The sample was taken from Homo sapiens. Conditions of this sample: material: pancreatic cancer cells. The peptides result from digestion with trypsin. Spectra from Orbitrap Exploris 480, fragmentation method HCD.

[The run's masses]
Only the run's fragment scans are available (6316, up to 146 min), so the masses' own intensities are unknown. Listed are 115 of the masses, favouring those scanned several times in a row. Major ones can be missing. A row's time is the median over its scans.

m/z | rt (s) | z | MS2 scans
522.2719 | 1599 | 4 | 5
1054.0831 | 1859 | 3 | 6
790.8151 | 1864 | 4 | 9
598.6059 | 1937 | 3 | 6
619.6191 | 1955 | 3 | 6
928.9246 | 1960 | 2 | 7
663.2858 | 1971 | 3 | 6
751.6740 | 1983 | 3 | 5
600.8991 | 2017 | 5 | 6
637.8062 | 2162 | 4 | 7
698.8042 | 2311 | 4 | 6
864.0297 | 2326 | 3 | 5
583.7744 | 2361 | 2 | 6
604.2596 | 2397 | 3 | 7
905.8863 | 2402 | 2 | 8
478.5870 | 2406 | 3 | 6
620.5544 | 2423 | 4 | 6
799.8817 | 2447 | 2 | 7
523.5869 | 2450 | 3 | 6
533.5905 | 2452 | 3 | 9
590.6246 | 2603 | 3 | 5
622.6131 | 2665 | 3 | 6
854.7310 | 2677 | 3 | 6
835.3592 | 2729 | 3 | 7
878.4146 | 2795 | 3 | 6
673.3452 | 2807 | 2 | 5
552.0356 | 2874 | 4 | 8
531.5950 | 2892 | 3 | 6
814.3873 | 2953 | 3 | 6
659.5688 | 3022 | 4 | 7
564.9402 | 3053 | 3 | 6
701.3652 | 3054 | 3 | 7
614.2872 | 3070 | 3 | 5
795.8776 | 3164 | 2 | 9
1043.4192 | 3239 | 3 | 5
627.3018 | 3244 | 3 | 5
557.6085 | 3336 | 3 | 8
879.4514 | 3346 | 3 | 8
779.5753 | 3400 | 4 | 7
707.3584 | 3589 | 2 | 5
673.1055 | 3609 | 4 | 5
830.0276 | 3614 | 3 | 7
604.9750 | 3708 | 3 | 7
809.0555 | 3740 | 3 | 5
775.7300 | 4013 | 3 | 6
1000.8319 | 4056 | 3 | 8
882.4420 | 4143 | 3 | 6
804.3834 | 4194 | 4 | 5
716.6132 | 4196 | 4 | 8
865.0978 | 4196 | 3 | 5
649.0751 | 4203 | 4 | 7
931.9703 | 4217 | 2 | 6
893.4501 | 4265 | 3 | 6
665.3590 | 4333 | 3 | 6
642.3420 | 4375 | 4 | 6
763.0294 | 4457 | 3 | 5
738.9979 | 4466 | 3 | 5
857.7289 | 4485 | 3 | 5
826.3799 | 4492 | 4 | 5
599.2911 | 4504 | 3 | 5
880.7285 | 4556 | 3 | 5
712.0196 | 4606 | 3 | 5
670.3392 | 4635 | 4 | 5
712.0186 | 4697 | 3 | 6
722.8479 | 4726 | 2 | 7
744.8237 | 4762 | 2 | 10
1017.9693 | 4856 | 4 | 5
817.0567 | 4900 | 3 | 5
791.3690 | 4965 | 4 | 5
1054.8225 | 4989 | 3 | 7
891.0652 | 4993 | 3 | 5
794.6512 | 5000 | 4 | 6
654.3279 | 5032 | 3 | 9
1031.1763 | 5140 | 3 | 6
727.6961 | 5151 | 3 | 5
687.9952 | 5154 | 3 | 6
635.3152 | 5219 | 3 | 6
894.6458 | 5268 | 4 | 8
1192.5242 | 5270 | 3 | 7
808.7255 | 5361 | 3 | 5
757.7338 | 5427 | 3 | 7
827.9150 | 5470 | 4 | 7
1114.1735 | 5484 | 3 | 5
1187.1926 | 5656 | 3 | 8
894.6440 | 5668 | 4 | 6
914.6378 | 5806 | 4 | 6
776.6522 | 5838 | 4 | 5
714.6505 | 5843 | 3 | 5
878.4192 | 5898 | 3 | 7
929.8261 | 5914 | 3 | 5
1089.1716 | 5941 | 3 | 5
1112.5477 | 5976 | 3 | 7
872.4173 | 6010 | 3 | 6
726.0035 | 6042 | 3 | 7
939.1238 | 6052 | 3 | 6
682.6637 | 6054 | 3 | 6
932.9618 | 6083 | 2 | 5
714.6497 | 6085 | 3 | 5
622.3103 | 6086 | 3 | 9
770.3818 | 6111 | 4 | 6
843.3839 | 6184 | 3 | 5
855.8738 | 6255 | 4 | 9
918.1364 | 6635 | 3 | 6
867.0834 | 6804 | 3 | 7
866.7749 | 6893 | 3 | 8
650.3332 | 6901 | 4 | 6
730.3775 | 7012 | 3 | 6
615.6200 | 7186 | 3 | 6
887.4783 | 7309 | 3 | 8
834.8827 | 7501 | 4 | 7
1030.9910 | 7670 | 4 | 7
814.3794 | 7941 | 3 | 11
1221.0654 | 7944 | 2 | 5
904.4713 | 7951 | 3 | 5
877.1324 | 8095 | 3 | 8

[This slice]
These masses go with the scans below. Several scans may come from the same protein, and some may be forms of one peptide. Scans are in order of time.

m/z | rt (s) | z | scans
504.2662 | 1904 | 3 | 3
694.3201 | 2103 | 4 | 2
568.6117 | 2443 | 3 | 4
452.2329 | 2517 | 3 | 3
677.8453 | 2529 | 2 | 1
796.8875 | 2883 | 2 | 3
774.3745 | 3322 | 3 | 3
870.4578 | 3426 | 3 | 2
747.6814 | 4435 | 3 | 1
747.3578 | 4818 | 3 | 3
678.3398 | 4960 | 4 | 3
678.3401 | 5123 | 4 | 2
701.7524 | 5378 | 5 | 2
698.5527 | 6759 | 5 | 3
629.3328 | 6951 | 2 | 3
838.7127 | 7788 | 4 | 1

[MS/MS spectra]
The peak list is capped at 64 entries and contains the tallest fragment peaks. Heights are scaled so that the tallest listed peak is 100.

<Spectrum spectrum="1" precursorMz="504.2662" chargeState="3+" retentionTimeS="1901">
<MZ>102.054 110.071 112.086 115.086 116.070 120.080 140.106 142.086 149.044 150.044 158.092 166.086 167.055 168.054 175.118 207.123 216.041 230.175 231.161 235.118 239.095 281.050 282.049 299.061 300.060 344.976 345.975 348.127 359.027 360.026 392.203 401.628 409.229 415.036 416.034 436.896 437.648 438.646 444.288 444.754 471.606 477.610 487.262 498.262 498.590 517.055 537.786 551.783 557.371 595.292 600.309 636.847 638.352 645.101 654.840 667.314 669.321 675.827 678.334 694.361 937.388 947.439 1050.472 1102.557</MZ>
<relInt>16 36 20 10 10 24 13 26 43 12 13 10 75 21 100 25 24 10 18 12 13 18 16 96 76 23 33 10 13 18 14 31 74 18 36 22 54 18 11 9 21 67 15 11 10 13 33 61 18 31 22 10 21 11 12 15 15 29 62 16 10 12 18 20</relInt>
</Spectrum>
Rank 1: [TMTpro]-RLY[Phospho]VGEPHR [0.99]
Source protein: Uncharacterized protein C6orf132 (C6orf132, Q5T0Z8)
Interpreted peaks:
y1	175.12
y3	409.23
y5	595.29
y6	694.36
y7	937.39
y8	1050.47
b1 2+	231.16
b5 2+	487.26
b6	1102.56
b6 2+	551.78
b7 2+	600.31
y1-NH3	158.09
y3-NH3	392.20
b2-NH3	557.37
precursor-H3PO4 3+	471.61
precursor-H2O 3+	498.26
precursor-NH3 3+	498.59
Imm-E	102.05
Imm-H	110.07
Imm-R-NH3	112.09
Imm-Y(ph)	216.04

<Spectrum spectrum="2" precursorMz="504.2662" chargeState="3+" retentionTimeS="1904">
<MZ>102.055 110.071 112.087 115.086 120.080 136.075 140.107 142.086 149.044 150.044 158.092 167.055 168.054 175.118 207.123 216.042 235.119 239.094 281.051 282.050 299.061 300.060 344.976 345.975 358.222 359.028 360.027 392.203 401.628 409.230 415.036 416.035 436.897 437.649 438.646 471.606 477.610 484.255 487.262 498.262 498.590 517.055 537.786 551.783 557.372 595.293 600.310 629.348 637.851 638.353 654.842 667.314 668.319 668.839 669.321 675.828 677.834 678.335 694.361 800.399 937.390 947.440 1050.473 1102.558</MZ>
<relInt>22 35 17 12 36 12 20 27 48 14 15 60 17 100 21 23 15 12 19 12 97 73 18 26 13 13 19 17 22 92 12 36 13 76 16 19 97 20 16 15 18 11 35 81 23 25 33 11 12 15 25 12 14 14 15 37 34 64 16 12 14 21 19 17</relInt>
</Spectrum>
The same precursor as scan 1 and at about the same time. The peaks in common include scan 1's b6 2+, b7 2+, y1, y3, y5, y6, y7 and y8.
Rank 1: [TMTpro]-RLY[Phospho]VGEPHR [0.99]
Source protein: Uncharacterized protein C6orf132 (C6orf132, Q5T0Z8)
Interpreted peaks:
y1	175.12
y3	409.23
y5	595.29
y6	694.36
y7	937.39
y8	1050.47
b5 2+	487.26
b6	1102.56
b6 2+	551.78
b7 2+	600.31
b8 2+	668.84
y1-NH3	158.09
y3-NH3	392.20
b2-NH3	557.37
b3-NH3	800.40
precursor-H3PO4 3+	471.61
precursor-H2O 3+	498.26
precursor-NH3 3+	498.59
Imm-E	102.06
Imm-H	110.07
Imm-R-NH3	112.09
Imm-Y	136.08
Imm-Y(ph)	216.04

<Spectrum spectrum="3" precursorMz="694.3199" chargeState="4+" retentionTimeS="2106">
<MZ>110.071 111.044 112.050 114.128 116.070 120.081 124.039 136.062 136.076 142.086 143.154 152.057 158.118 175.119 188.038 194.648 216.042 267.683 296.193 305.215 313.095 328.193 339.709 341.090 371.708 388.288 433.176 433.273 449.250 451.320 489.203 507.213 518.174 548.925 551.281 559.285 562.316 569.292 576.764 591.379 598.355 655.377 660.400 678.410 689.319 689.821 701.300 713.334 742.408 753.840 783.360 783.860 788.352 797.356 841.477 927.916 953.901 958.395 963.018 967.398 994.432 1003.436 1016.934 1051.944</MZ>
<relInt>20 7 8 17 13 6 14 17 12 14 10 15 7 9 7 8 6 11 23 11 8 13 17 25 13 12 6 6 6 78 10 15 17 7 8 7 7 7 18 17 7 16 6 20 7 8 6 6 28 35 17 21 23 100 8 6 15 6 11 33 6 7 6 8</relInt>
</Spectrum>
Rank 1: [TMTpro]-QEC[Carbamidomethyl]NC[Carbamidomethyl]RPQESPY[Phospho]VSGM[Oxidation]K[TMTpro] [0.90]; alternatively [TMTpro]-QEC[Carbamidomethyl]NC[Carbamidomethyl]RPQES[Phospho]PYVSGM[Oxidation]K[TMTpro] [0.05]
The doubt is over which residue is modified.
Source protein: Probable E3 ubiquitin-protein ligase MID2 (MID2, Q9UJV3)
Interpreted peaks for the leading candidate:
y1	451.32
y2	598.36
y3	655.38
y3 2+	328.19
y4	742.41
y4 2+	371.71
y5	841.48
b1	433.27
b2	562.32
b6 2+	576.76
b8 2+	689.32
b9 2+	753.84
b10 2+	797.36
b12 2+	967.40
b13 2+	1016.93
y3-CH4SO	591.38
y3-CH4SO 2+	296.19
y4-CH4SO	678.41
y4-CH4SO 2+	339.71
b10-H2O 2+	788.35
b12-H2O 2+	958.40
b14-NH3 2+	1051.94
precursor-H2O 4+	689.82
internal-PY[Phospho]-CO	313.10
internal-PY[Phospho]	341.09
Imm-Y	136.08
Imm-Y(ph)	216.04
whole tag	305.22

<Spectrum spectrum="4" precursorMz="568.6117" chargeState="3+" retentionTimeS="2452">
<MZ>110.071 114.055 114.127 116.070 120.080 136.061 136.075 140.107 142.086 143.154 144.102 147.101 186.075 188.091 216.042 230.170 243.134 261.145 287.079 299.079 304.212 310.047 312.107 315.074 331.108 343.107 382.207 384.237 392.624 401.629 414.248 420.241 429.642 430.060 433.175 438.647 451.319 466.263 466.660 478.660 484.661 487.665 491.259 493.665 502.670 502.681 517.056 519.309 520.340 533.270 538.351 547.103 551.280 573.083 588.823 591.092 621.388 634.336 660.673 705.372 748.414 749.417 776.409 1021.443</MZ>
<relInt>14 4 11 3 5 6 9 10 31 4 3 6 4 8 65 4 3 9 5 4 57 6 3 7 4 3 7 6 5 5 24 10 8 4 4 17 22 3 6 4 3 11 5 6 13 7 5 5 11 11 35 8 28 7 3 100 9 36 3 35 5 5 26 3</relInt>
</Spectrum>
Rank 1: [TMTpro]-DVDAAY[Phospho]M[Oxidation]SK[TMTpro] [0.99]
Source protein: Keratin, type II cytoskeletal 7 (KRT7, P08729) (or a close relative)
Interpreted peaks:
y1	451.32
y2	538.35
b1	420.24
b2	519.31
b3	634.34
b4	705.37
b5	776.41
y2-H2O	520.34
y3-CH4SO	621.39
a5	748.41
Imm-Y	136.08
Imm-Y(ph)	216.04

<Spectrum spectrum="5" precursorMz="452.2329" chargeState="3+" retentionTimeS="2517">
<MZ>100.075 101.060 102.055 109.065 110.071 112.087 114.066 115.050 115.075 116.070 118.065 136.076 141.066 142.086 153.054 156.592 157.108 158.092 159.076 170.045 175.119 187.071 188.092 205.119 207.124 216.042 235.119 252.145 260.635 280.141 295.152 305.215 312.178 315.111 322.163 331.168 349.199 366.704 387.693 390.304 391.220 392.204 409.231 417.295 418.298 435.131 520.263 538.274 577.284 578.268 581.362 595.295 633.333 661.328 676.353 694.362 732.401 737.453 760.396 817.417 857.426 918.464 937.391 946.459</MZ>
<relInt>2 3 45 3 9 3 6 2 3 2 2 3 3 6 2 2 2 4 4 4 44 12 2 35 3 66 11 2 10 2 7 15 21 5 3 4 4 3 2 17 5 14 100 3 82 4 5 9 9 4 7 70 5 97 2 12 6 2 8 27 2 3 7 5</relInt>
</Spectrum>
Relative to scan 1, the neutral mass is about 156.10 Da lighter. The peaks in common include scan 1's y1, y3, y5, y6 and y7. Shifted by that mass: that scan's b6 to 946.46 (b5 here).
Rank 1: [TMTpro]-LY[Phospho]VGEPHR [0.99]
Source protein: Uncharacterized protein C6orf132 (C6orf132, Q5T0Z8)
Interpreted peaks:
y1	175.12
y2	312.18
y2 2+	156.59
y3	409.23
y3 2+	205.12
y4	538.27
y5	595.30
y6	694.36
y7	937.39
b1	418.30
b2	661.33
b3	760.40
b4	817.42
b5	946.46
y1-H2O	157.11
y1-NH3	158.09
y2-NH3	295.15
y3-H2O	391.22
y3-NH3	392.20
y4-H2O	520.26
y4-H2O 2+	260.64
y5-H2O	577.28
y5-NH3	578.27
y6-H2O	676.35
a1	390.30
a2	633.33
a3	732.40
a5	918.46
internal-GE-CO	159.08
internal-GE	187.07
internal-PH-CO	207.12
internal-PH	235.12
Imm-E	102.06
Imm-H	110.07
Imm-R-NH3	112.09
Imm-Y	136.08
Imm-Y(ph)	216.04
whole tag	305.22

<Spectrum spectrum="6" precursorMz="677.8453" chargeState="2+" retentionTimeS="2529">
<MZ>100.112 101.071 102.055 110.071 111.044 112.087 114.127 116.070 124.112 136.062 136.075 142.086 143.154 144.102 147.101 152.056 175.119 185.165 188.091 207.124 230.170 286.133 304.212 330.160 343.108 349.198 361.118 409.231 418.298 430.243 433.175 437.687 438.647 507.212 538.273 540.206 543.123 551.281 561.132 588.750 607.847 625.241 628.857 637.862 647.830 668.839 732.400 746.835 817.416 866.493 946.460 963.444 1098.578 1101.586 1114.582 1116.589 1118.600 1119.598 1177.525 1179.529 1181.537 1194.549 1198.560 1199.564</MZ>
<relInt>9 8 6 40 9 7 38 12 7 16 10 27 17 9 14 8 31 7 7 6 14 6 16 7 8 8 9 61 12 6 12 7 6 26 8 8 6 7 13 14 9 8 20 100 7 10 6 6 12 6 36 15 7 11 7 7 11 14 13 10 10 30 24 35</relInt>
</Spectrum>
The same neutral mass as scan 5, in a different charge state and at about the same time. The peaks in common include scan 5's b1, b4, b5, y1, y3 and y4.
Rank 1: [TMTpro]-LY[Phospho]VGEPHR [0.99]
Source protein: Uncharacterized protein C6orf132 (C6orf132, Q5T0Z8)
Interpreted peaks:
y1	175.12
y3	409.23
y4	538.27
b1	418.30
b4	817.42
b5	946.46
a3	732.40
precursor-H3PO4 2+	628.86
precursor-H2O 2+	668.84
Imm-E	102.06
Imm-H	110.07
Imm-R-NH3	112.09
Imm-Y	136.08

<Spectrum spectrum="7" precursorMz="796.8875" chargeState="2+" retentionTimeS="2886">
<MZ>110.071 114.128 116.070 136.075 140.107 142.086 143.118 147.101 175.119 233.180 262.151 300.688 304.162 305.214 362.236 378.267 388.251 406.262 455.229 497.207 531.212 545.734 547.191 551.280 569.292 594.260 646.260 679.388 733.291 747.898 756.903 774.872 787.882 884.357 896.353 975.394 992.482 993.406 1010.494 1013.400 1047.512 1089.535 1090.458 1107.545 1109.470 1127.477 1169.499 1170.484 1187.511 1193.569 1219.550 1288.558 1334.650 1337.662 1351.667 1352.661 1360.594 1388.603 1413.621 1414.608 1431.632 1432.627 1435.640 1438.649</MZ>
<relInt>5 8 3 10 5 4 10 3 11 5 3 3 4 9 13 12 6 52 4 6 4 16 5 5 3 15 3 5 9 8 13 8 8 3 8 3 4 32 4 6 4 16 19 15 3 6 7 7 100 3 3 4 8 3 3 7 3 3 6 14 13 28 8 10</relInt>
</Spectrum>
Rank 1: [TMTpro]-TPPPYSVY[Phospho]ER [0.99]
Source protein: Dedicator of cytokinesis protein 4 (DOCK4, Q8N1I0)
Interpreted peaks:
y1	175.12
y2	304.16
y3	547.19
y4	646.26
y5	733.29
y6	896.35
y7	993.41
y7 2+	497.21
y8	1090.46
y8 2+	545.73
y9	1187.51
y9 2+	594.26
b1	406.26
y7-H2O	975.39
y9-H2O	1169.50
y9-NH3	1170.48
a1	378.27
precursor-H3PO4 2+	747.90
precursor-H2O 2+	787.88
internal-PPPY	455.23
Imm-Y	136.08
whole tag	305.21

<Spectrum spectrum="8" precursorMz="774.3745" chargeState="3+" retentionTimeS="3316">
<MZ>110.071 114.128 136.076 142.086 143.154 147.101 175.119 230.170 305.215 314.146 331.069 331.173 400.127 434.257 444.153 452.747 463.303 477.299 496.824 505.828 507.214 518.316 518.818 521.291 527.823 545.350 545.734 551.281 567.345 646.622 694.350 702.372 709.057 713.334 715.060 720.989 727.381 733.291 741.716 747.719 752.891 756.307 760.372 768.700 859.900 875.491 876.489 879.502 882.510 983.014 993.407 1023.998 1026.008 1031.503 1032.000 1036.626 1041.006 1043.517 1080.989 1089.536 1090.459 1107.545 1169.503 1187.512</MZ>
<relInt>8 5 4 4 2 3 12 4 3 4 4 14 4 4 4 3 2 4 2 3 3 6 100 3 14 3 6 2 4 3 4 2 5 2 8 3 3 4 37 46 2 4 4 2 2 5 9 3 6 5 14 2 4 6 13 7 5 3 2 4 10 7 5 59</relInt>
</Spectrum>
Against scan 7, this peptide measures about 728.34 Da heavier. The peaks in common include scan 7's y1, y5, y7, y8, y8 2+ and y9.
Rank 1: [TMTpro]-ESK[TMTpro]T[Phospho]PPPYSVY[Phospho]ER [0.95]
Source protein: Dedicator of cytokinesis protein 4 (DOCK4, Q8N1I0)
Interpreted peaks:
y1	175.12
y5	733.29
y7	993.41
y8	1090.46
y8 2+	545.73
y9	1187.51
b1	434.26
b2	521.29
b3 2+	477.30
y9-H2O	1169.50
b4-H3PO4	1036.63
b4-H3PO4 2+	518.82
b5-H3PO4 2+	567.35
precursor-H3PO4 3+	741.72
precursor-NH3 3+	768.70
Imm-Y	136.08
whole tag	305.22

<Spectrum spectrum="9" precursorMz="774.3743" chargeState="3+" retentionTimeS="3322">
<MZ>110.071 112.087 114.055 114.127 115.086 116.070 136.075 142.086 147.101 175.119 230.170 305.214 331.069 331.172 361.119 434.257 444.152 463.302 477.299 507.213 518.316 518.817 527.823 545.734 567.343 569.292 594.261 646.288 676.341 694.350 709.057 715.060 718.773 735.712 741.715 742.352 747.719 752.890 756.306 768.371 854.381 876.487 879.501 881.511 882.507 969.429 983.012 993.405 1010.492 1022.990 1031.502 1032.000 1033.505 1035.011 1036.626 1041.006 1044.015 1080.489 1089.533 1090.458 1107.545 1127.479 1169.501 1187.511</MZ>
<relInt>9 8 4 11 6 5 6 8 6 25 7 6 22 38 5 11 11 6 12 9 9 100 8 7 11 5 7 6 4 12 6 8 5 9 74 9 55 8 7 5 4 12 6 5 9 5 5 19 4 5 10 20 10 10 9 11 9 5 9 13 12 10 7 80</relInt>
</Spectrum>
The same precursor as scan 8 and at about the same time. A modification may sit on another residue here, which would move the fragments between the two sites. Recurring here: that scan's b1, b3 2+, y1, y7, y8, y8 2+ and y9.
Rank 1: [TMTpro]-ESK[TMTpro]T[Phospho]PPPY[Phospho]SVYER [0.55]; alternatively [TMTpro]-ESK[TMTpro]T[Phospho]PPPYSVY[Phospho]ER [0.40]
The doubt is over which residue is modified.
Source protein: Dedicator of cytokinesis protein 4 (DOCK4, Q8N1I0)
Interpreted peaks for the leading candidate:
y1	175.12
y7	993.41
y8	1090.46
y8 2+	545.73
y9	1187.51
y9 2+	594.26
b1	434.26
b3 2+	477.30
y9-H2O	1169.50
b4-H3PO4	1036.63
b4-H3PO4 2+	518.82
b5-H3PO4 2+	567.34
precursor-H3PO4 3+	741.72
precursor-H2O 3+	768.37
internal-Y[Phospho]S	331.07
Imm-R-NH3	112.09
Imm-Y	136.08
whole tag	305.21

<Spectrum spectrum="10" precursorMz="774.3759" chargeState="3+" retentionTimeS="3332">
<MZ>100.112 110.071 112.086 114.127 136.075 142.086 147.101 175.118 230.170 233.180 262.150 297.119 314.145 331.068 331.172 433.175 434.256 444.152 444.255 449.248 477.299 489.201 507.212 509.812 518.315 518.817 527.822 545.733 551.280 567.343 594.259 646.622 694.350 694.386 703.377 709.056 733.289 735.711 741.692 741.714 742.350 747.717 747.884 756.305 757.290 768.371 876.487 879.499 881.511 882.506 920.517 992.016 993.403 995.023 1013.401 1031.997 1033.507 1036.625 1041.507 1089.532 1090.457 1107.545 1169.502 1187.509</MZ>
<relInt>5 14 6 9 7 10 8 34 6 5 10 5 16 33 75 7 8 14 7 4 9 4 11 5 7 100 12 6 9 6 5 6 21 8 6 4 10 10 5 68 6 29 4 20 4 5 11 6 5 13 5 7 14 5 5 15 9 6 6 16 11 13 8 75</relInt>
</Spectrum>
Same precursor as scan 8 and at about the same time. Shared peaks include that scan's b1, b3 2+, y1, y5, y7, y8, y8 2+ and y9.
Rank 1: [TMTpro]-ESK[TMTpro]T[Phospho]PPPYSVY[Phospho]ER [0.90]; alternatively [TMTpro]-ESK[TMTpro]T[Phospho]PPPY[Phospho]SVYER [0.05]
The doubt is over which residue is modified.
Source protein: Dedicator of cytokinesis protein 4 (DOCK4, Q8N1I0)
Interpreted peaks for the leading candidate:
y1	175.12
y5	733.29
y7	993.40
y8	1090.46
y8 2+	545.73
y9	1187.51
y9 2+	594.26
b1	434.26
b3 2+	477.30
y9-H2O	1169.50
b4-H3PO4	1036.63
b4-H3PO4 2+	518.82
b5-H3PO4 2+	567.34
precursor-H3PO4 3+	741.71
precursor-H2O 3+	768.37
Imm-R-NH3	112.09
Imm-Y	136.08

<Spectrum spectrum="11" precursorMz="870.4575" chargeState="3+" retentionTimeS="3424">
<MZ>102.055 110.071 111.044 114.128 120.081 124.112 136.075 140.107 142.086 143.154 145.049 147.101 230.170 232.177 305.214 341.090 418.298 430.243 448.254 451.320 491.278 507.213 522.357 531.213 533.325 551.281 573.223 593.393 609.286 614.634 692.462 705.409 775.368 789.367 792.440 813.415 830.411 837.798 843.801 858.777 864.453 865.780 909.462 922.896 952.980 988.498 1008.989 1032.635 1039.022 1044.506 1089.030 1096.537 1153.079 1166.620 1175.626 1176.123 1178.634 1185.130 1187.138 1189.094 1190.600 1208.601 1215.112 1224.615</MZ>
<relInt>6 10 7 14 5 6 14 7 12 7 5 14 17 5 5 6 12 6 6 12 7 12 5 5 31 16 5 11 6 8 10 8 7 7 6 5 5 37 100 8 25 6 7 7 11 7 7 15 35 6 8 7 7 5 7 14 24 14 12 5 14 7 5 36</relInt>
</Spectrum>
Rank 1: [TMTpro]-LDTASSNGY[Phospho]QRPGSVVAAK[TMTpro] [0.99]
Source protein: Rho GTPase-activating protein 42 (ARHGAP42, A6NI28)
Interpreted peaks:
y1	451.32
y2	522.36
y3	593.39
y4	692.46
y8	1032.64
y14 2+	909.46
y15 2+	952.98
y16 2+	988.50
y17 2+	1039.02
y18 2+	1096.54
b1	418.30
b2	533.33
b4	705.41
b5	792.44
b11 2+	789.37
b16 2+	1008.99
b17 2+	1044.51
precursor-H3PO4 3+	837.80
precursor-H2O 3+	864.45
Imm-Y	136.08
whole tag	305.21

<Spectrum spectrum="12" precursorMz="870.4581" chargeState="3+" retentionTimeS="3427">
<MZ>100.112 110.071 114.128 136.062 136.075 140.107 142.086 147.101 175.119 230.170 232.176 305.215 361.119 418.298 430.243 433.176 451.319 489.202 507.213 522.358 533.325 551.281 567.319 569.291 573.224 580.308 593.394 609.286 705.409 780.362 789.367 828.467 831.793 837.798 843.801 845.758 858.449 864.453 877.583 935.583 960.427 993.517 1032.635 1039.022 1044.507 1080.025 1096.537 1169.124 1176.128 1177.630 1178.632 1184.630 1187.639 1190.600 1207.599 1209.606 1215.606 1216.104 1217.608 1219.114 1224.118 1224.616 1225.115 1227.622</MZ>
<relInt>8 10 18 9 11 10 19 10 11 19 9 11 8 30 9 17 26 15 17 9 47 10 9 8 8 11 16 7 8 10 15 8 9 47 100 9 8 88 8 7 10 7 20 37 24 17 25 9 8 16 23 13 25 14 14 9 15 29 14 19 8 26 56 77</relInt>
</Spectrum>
Same precursor as scan 11 and at about the same time. Shared peaks include scan 11's b11 2+, b17 2+, y1, y2, y3, y8, y17 2+ and y18 2+.
Rank 1: [TMTpro]-LDTASSNGY[Phospho]QRPGSVVAAK[TMTpro] [0.99]
Source protein: Rho GTPase-activating protein 42 (ARHGAP42, A6NI28)
Interpreted peaks:
y1	451.32
y2	522.36
y3	593.39
y7	935.58
y8	1032.64
y17 2+	1039.02
y18 2+	1096.54
b1	418.30
b2	533.33
b4	705.41
b7	993.52
b11 2+	789.37
b17 2+	1044.51
b18 2+	1080.03
b11-H2O 2+	780.36
precursor-H3PO4 3+	837.80
precursor-H2O 3+	864.45
Imm-Y	136.08
whole tag	305.22

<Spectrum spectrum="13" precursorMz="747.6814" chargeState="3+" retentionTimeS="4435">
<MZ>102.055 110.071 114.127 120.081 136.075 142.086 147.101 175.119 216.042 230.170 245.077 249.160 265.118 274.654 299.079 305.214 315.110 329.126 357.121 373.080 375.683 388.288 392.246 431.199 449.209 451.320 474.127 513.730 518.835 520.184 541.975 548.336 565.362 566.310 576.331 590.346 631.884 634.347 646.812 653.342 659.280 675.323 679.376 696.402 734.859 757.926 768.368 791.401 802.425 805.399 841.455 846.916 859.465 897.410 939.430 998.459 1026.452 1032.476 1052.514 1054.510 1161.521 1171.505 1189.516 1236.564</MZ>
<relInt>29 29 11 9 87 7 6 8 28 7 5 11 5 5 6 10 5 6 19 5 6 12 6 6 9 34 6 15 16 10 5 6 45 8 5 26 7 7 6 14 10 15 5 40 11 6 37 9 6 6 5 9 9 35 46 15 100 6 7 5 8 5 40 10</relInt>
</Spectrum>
Rank 1: [TMTpro]-SSSSDEEYIY[Phospho]MNK[TMTpro] [0.99]
Source protein: Actin filament-associated protein 1-like 2 (AFAP1L2, Q8N4X5)
Interpreted peaks:
y1	451.32
y2	565.36
y3	696.40
y4	939.43
y5	1052.51
b1	392.25
b3	566.31
b4	653.34
b5	768.37
b6	897.41
b7	1026.45
b8	1189.52
y2-NH3	548.34
y3-NH3	679.38
b8-H2O	1171.51
a7	998.46
a8	1161.52
internal-DE	245.08
internal-IY[Phospho]-CO	329.13
internal-IY[Phospho]	357.12
internal-YIY[Phospho]	520.18
Imm-E	102.06
Imm-Y	136.08
Imm-Y(ph)	216.04
whole tag	305.21

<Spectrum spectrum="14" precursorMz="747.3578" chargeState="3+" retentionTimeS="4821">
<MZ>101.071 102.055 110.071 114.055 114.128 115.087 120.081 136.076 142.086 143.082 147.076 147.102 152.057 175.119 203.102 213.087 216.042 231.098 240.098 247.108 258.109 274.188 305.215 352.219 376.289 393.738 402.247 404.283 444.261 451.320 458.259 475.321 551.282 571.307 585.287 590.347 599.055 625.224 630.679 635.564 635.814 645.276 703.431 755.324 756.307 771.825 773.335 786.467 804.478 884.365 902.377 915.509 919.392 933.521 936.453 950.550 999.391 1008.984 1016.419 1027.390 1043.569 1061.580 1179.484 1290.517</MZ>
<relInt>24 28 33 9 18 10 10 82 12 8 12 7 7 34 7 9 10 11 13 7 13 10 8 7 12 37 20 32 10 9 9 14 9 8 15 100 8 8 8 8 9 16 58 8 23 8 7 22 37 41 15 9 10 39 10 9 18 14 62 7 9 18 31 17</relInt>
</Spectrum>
Rank 1: [TMTpro]-VADLTEQYNEQY[Phospho]GAVR [0.99]
Source protein: RNA-binding protein 4 (RBM4, Q9BWF3)
Interpreted peaks:
y1	175.12
y2	274.19
y4	402.25
y5	645.28
y6	773.34
y7	902.38
y8	1016.42
y9	1179.48
b1	404.28
b2	475.32
b3	590.35
b4	703.43
b5	804.48
b6	933.52
b7	1061.58
y6-NH3	756.31
y7-H2O	884.37
y8-NH3	999.39
y10-NH3	1290.52
b5-H2O	786.47
b6-H2O	915.51
b7-H2O	1043.57
a1	376.29
internal-TE-CO	203.10
internal-TE-H2O	213.09
internal-TE	231.10
internal-EQ-H2O	240.10
internal-EQ	258.11
Imm-Q	101.07
Imm-E	102.06
Imm-Y	136.08
Imm-Y(ph)	216.04
whole tag	305.22

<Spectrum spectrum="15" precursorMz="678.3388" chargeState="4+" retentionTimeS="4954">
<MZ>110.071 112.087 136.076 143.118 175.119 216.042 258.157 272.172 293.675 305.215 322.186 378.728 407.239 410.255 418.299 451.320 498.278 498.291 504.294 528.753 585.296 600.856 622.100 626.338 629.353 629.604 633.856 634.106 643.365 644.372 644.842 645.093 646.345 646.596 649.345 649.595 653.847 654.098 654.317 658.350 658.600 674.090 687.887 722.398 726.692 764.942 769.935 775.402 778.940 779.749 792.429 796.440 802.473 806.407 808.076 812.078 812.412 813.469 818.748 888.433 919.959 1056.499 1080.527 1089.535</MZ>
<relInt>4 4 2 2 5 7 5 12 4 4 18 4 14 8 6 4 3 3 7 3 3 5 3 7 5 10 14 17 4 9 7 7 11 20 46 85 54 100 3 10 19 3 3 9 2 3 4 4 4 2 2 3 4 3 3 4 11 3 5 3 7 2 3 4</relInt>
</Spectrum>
Rank 1: [TMTpro]-LSSARPGGLGSSS[Phospho]LY[Phospho]GLGASRPR [0.90]; alternatively [TMTpro]-LSSARPGGLGSS[Phospho]SLY[Phospho]GLGASRPR [0.10]
The doubt is over which residue is modified.
Source protein: Keratin, type II cytoskeletal 7 (KRT7, P08729) (or a close relative)
Interpreted peaks for the leading candidate:
y1	175.12
y2	272.17
y4 2+	258.16
y5 2+	293.68
y6	643.37
y6 2+	322.19
y7 2+	378.73
y8	813.47
y8 2+	407.24
y9	1056.50
y9 2+	528.75
y10 2+	585.30
b1	418.30
b5 2+	410.26
b10 2+	600.86
b11 2+	644.37
b12 2+	687.89
y4-NH3	498.28
y6-NH3	626.34
y8-NH3	796.44
b5-NH3	802.47
b13-H3PO4 2+	722.40
b14-H3PO4 2+	778.94
precursor-H3PO4 4+	653.85
precursor-NH3 4+	674.09
Imm-R-NH3	112.09
Imm-Y	136.08
Imm-Y(ph)	216.04
whole tag	305.22
precursor-H3PO4 4+ isotope	654.10

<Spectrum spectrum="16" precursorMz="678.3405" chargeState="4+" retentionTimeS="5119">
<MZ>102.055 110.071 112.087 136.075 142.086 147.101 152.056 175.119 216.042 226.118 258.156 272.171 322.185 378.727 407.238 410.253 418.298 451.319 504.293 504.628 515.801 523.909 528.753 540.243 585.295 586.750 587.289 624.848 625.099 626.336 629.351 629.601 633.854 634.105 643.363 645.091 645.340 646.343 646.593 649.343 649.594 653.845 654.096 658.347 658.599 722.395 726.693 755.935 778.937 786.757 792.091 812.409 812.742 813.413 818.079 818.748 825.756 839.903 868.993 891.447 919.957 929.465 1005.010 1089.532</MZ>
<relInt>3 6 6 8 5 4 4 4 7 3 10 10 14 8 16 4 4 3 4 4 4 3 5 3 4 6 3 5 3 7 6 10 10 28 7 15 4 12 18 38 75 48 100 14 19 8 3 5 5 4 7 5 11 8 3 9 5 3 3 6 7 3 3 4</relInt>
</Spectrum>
The same precursor as scan 15, but 3 min later. Shared peaks include scan 15's y2, y4 2+, y6, y6 2+, y7 2+, y8 2+, y9 2+ and y10 2+.
Rank 1: [TMTpro]-LSSARPGGLGSSS[Phospho]LY[Phospho]GLGASRPR [0.50]; alternatively [TMTpro]-LSSARPGGLGS[Phospho]SSLY[Phospho]GLGASRPR [0.25]; alternatively [TMTpro]-LSSARPGGLGSS[Phospho]SLY[Phospho]GLGASRPR [0.20]
The doubt is over which residue is modified.
Source protein: Keratin, type II cytoskeletal 7 (KRT7, P08729) (or a close relative)
Interpreted peaks for the leading candidate:
y1	175.12
y2	272.17
y4 2+	258.16
y6	643.36
y6 2+	322.19
y7 2+	378.73
y8 2+	407.24
y9 2+	528.75
y10 2+	585.30
b1	418.30
b5 2+	410.25
b8 2+	515.80
y6-NH3	626.34
b13-H3PO4 2+	722.40
b14-H3PO4 2+	778.94
precursor-H3PO4 4+	653.85
Imm-R-NH3	112.09
Imm-Y	136.08
Imm-Y(ph)	216.04
precursor-H3PO4 4+ isotope	654.10

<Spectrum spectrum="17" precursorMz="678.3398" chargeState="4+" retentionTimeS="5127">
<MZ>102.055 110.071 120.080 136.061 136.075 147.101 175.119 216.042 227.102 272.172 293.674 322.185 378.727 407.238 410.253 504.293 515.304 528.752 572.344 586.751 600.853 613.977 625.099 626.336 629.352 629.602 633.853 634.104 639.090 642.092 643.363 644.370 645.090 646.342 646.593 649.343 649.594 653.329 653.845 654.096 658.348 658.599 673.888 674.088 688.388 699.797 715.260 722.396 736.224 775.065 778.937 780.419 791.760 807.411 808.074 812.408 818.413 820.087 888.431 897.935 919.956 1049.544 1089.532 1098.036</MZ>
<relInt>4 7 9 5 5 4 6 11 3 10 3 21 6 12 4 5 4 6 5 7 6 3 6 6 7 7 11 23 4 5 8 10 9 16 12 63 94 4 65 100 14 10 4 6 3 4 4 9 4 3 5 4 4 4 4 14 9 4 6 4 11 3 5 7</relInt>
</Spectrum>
The same precursor as scan 15, but 3 min later. Shared peaks include scan 15's y1, y2, y5 2+, y6, y6 2+, y7 2+, y8 2+ and y9 2+.
Rank 1: [TMTpro]-LSSARPGGLGSSS[Phospho]LY[Phospho]GLGASRPR [0.60]; alternatively [TMTpro]-LSSARPGGLGSS[Phospho]SLY[Phospho]GLGASRPR [0.35]; alternatively [TMTpro]-LSSARPGGLGS[Phospho]SSLY[Phospho]GLGASRPR [0.05]
The doubt is over which residue is modified.
Source protein: Keratin, type II cytoskeletal 7 (KRT7, P08729) (or a close relative)
Interpreted peaks for the leading candidate:
y1	175.12
y2	272.17
y4	515.30
y5 2+	293.67
y6	643.36
y6 2+	322.19
y7 2+	378.73
y8 2+	407.24
y9 2+	528.75
b5 2+	410.25
b9 2+	572.34
b10 2+	600.85
b11 2+	644.37
y6-NH3	626.34
y22-H3PO4 2+	1098.04
b13-H3PO4 2+	722.40
b14-H3PO4 2+	778.94
b19-H3PO4 2+	1049.54
precursor-H3PO4 4+	653.85
precursor-NH3 4+	674.09
Imm-Y	136.08
Imm-Y(ph)	216.04
precursor-H3PO4 4+ isotope	654.10

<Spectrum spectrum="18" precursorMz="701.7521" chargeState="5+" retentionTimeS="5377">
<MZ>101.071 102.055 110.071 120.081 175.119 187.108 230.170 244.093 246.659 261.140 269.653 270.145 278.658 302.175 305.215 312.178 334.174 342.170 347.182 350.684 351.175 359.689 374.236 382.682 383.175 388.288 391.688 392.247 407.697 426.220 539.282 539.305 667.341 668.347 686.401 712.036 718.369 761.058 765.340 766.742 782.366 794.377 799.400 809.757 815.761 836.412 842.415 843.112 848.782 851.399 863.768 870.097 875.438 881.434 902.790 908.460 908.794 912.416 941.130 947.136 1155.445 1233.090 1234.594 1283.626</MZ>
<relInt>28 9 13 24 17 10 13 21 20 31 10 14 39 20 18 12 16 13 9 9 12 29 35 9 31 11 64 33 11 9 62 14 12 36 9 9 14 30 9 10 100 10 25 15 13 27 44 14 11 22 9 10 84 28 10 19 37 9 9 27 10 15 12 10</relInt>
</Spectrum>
Rank 1: [TMTpro]-SM[Oxidation]QDVVEDFK[TMTpro]NK[TMTpro]Y[Phospho]EDEINHR [0.99]
Source protein: Keratin, type II cytoskeletal 7 (KRT7, P08729) (or a close relative)
Interpreted peaks:
y1	175.12
y2	312.18
y3	426.22
y4	539.31
y5	668.35
y7	912.42
y8	1155.45
y9 2+	794.38
y10 2+	851.40
y11 3+	712.04
y12 3+	761.06
y13 3+	799.40
y14 3+	842.42
y15 3+	875.44
y16 3+	908.46
b1	392.25
b2	539.28
b3	667.34
b4	782.37
b5	881.43
b4-CH4SO	718.37
b4-NH3	765.34
internal-QD	244.09
Imm-Q	101.07
Imm-E	102.06
Imm-H	110.07
Imm-F	120.08
whole tag	305.22
y16 3+ isotope	908.79

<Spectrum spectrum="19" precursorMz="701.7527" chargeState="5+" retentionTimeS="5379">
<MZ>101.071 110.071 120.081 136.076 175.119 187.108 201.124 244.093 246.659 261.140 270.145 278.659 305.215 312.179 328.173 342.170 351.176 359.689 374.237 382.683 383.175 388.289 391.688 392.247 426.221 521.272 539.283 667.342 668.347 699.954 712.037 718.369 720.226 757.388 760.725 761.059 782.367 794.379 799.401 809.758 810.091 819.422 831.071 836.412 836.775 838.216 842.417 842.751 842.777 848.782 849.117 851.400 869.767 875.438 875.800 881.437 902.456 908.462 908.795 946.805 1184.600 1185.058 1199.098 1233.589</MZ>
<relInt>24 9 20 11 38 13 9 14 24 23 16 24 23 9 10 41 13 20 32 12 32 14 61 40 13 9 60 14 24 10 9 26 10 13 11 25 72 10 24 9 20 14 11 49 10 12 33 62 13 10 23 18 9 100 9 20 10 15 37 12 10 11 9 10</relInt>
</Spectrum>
The same precursor as scan 18 and at about the same time. The peaks in common include that scan's y9 2+, y10 2+, y11 3+, y12 3+, y13 3+, y14 3+, y15 3+ and y16 3+.
Rank 1: [TMTpro]-SM[Oxidation]QDVVEDFK[TMTpro]NK[TMTpro]Y[Phospho]EDEINHR [0.99]
Source protein: Keratin, type II cytoskeletal 7 (KRT7, P08729) (or a close relative)
Interpreted peaks:
y1	175.12
y2	312.18
y3	426.22
y5	668.35
y9 2+	794.38
y10 2+	851.40
y11 3+	712.04
y12 3+	761.06
y13 3+	799.40
y14 3+	842.42
y15 3+	875.44
y16 3+	908.46
y17 3+	946.81
b1	392.25
b2	539.28
b3	667.34
b4	782.37
b5	881.44
b2-H2O	521.27
b4-CH4SO	718.37
internal-QD	244.09
Imm-Q	101.07
Imm-H	110.07
Imm-F	120.08
Imm-Y	136.08
whole tag	305.22
y14 3+ isotope	842.75
y16 3+ isotope	908.80

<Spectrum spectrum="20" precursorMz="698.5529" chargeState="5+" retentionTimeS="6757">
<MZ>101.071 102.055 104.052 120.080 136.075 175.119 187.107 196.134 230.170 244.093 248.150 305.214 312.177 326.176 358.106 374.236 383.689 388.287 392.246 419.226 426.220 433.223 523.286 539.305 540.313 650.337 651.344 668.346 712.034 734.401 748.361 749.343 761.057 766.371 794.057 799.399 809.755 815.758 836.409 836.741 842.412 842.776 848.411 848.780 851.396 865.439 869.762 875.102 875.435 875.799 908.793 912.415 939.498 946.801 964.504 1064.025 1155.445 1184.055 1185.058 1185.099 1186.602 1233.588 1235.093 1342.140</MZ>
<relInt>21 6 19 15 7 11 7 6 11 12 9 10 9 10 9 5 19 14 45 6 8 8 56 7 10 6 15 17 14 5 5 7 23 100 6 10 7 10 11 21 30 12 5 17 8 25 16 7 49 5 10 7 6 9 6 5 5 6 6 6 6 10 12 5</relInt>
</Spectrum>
Relative to scan 18, this peptide measures about 16.00 Da lighter. Recurring here: that scan's y7, y8, y10 2+, y11 3+, y12 3+, y13 3+, y14 3+ and y15 3+. Shifted by that mass: that scan's b2 to 523.29, b3 to 651.34, b4 to 766.37, b5 to 865.44.
Rank 1: [TMTpro]-SMQDVVEDFK[TMTpro]NK[TMTpro]Y[Phospho]EDEINHR [0.99]
Source protein: Keratin, type II cytoskeletal 7 (KRT7, P08729) (or a close relative)
Interpreted peaks:
y1	175.12
y2	312.18
y3	426.22
y4	539.31
y5	668.35
y7	912.42
y8	1155.45
y10 2+	851.40
y11 3+	712.03
y12 3+	761.06
y13 3+	799.40
y14 3+	842.41
y15 3+	875.44
y17 3+	946.80
b1	392.25
b2	523.29
b3	651.34
b4	766.37
b5	865.44
b6	964.50
y5-H2O	650.34
b4-H2O	748.36
b4-NH3	749.34
b5-NH3	848.41
internal-QD	244.09
Imm-Q	101.07
Imm-E	102.06
Imm-M	104.05
Imm-F	120.08
Imm-Y	136.08
whole tag	305.21

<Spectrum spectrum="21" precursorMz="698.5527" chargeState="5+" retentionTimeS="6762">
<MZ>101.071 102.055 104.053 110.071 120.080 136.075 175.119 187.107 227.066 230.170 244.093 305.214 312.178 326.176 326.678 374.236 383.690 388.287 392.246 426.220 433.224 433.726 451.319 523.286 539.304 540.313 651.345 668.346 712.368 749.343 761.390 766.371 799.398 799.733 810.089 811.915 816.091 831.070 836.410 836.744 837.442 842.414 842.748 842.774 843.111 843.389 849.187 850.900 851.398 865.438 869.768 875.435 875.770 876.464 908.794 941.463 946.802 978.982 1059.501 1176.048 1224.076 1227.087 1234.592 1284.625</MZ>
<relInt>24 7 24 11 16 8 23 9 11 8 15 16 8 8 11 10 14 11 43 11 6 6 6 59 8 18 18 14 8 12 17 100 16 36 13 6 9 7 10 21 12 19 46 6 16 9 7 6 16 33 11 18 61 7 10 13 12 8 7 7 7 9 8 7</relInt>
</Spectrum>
The same precursor as scan 20 and at about the same time. Shared peaks include that scan's y3, y4, y5, y10 2+, y13 3+, y14 3+, y15 3+ and y17 3+.
Rank 1: [TMTpro]-SMQDVVEDFK[TMTpro]NK[TMTpro]Y[Phospho]EDEINHR [0.99]
Source protein: Keratin, type II cytoskeletal 7 (KRT7, P08729) (or a close relative)
Interpreted peaks:
y1	175.12
y2	312.18
y3	426.22
y4	539.30
y5	668.35
y10 2+	851.40
y13 3+	799.40
y14 3+	842.41
y15 3+	875.44
y17 3+	946.80
b1	392.25
b2	523.29
b3	651.35
b4	766.37
b5	865.44
b4-NH3	749.34
a5	837.44
internal-QD	244.09
Imm-Q	101.07
Imm-E	102.06
Imm-M	104.05
Imm-H	110.07
Imm-F	120.08
Imm-Y	136.08
whole tag	305.21
y13 3+ isotope	799.73
y14 3+ isotope	842.75

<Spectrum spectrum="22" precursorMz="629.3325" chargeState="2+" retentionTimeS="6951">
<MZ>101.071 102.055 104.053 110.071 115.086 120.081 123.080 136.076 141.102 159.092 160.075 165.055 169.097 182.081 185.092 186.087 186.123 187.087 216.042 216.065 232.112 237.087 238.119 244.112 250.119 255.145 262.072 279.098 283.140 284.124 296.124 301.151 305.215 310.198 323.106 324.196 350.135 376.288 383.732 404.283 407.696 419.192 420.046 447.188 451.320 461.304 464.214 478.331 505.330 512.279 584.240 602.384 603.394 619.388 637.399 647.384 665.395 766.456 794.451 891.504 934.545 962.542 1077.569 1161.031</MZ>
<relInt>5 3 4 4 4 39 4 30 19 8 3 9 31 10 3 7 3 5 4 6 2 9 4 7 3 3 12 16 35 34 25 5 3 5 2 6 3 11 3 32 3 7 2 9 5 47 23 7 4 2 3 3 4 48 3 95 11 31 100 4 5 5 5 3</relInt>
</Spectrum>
Rank 1: [TMTpro]-VGWFPANY [0.99]
Source protein: Proto-oncogene vav (VAV1, P15498)
Interpreted peaks:
y1	182.08
y2	296.12
y4	464.21
b1	404.28
b2	461.30
b3	647.38
b4	794.45
b5	891.50
b6	962.54
y2-NH3	279.10
y3-NH3	350.14
y4-NH3	447.19
a1	376.29
a3	619.39
a4	766.46
a6	934.55
internal-PA-CO	141.10
internal-PA	169.10
internal-AN	186.09
internal-PAN	283.14
Imm-F	120.08
Imm-Y	136.08
Imm-W	159.09
whole tag	305.22

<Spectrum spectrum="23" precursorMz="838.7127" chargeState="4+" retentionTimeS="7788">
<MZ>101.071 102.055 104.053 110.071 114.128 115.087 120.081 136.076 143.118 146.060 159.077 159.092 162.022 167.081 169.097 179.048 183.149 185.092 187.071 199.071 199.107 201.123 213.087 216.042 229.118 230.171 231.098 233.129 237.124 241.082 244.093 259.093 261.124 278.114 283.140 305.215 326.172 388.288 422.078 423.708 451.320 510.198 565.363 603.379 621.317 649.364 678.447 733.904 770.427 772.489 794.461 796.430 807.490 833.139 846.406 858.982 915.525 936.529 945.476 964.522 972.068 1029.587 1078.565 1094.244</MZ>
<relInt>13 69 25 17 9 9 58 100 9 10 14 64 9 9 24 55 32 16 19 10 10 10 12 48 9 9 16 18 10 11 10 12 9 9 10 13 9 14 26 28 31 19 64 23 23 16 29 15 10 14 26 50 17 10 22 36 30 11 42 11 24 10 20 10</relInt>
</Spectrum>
Rank 1: [TMTpro]-AQVY[Phospho]VPLK[TMTpro]ELLNETEEEINK[TMTpro] [0.99]
Source protein: Kinetochore protein NDC80 homolog (NDC80, O14777)
Interpreted peaks:
y1	451.32
y2	565.36
y3	678.45
y4	807.49
y5	936.53
b3	603.38
b4	846.41
b5	945.48
b8 2+	794.46
b9 2+	858.98
b10 2+	915.53
b11 2+	972.07
internal-PLK[TMTpro]E	772.49
Imm-Q	101.07
Imm-E	102.06
Imm-Y	136.08
Imm-Y(ph)	216.04
whole tag	305.22

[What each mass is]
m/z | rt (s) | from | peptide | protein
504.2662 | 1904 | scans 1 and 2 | [TMTpro]-RLY[Phospho]VGEPHR | C6orf132
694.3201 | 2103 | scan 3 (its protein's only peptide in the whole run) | [TMTpro]-QEC[Carbamidomethyl]NC[Carbamidomethyl]RPQESPY[Phospho]VSGM[Oxidation]K[TMTpro] (site uncertain) | MID2 (rests on one peptide)
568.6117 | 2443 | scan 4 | [TMTpro]-DVDAAY[Phospho]M[Oxidation]SK[TMTpro] | KRT7 (or a close relative)
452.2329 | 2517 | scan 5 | [TMTpro]-LY[Phospho]VGEPHR | C6orf132
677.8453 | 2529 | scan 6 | [TMTpro]-LY[Phospho]VGEPHR | C6orf132
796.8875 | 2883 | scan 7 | [TMTpro]-TPPPYSVY[Phospho]ER | DOCK4
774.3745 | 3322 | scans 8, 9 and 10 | [TMTpro]-ESK[TMTpro]T[Phospho]PPPYSVY[Phospho]ER | DOCK4
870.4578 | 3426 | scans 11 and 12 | [TMTpro]-LDTASSNGY[Phospho]QRPGSVVAAK[TMTpro] | ARHGAP42
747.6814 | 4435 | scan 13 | [TMTpro]-SSSSDEEYIY[Phospho]MNK[TMTpro] | AFAP1L2
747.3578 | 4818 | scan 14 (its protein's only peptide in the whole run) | [TMTpro]-VADLTEQYNEQY[Phospho]GAVR | RBM4 (rests on one peptide)
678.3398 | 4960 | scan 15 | [TMTpro]-LSSARPGGLGSSS[Phospho]LY[Phospho]GLGASRPR (site uncertain) | KRT7 (or a close relative)
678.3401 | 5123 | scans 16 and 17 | [TMTpro]-LSSARPGGLGSSS[Phospho]LY[Phospho]GLGASRPR (site uncertain) | KRT7 (or a close relative)
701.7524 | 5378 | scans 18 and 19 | [TMTpro]-SM[Oxidation]QDVVEDFK[TMTpro]NK[TMTpro]Y[Phospho]EDEINHR | KRT7 (or a close relative)
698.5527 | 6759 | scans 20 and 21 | [TMTpro]-SMQDVVEDFK[TMTpro]NK[TMTpro]Y[Phospho]EDEINHR | KRT7 (or a close relative)
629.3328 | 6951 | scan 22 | [TMTpro]-VGWFPANY | VAV1
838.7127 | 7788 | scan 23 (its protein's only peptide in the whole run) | [TMTpro]-AQVY[Phospho]VPLK[TMTpro]ELLNETEEEINK[TMTpro] | NDC80 (rests on one peptide)

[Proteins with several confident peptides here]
- Scans 1, 2, 5 and 6: 2 peptides of Uncharacterized protein C6orf132 (C6orf132, Q5T0Z8). These scans cover residues 1065-1073 of its 1188 residues.
- Scans 4, 15, 16, 17, 18, 19, 20 and 21: 3 peptides of Keratin, type II cytoskeletal 7 (KRT7, P08729). These scans cover residues 26-48, 168-187 and 200-208 of its 469 residues.
- Scans 7, 8, 9 and 10: 2 peptides of Dedicator of cytokinesis protein 4 (DOCK4, Q8N1I0). These scans cover residues 1896-1908 of its 1966 residues.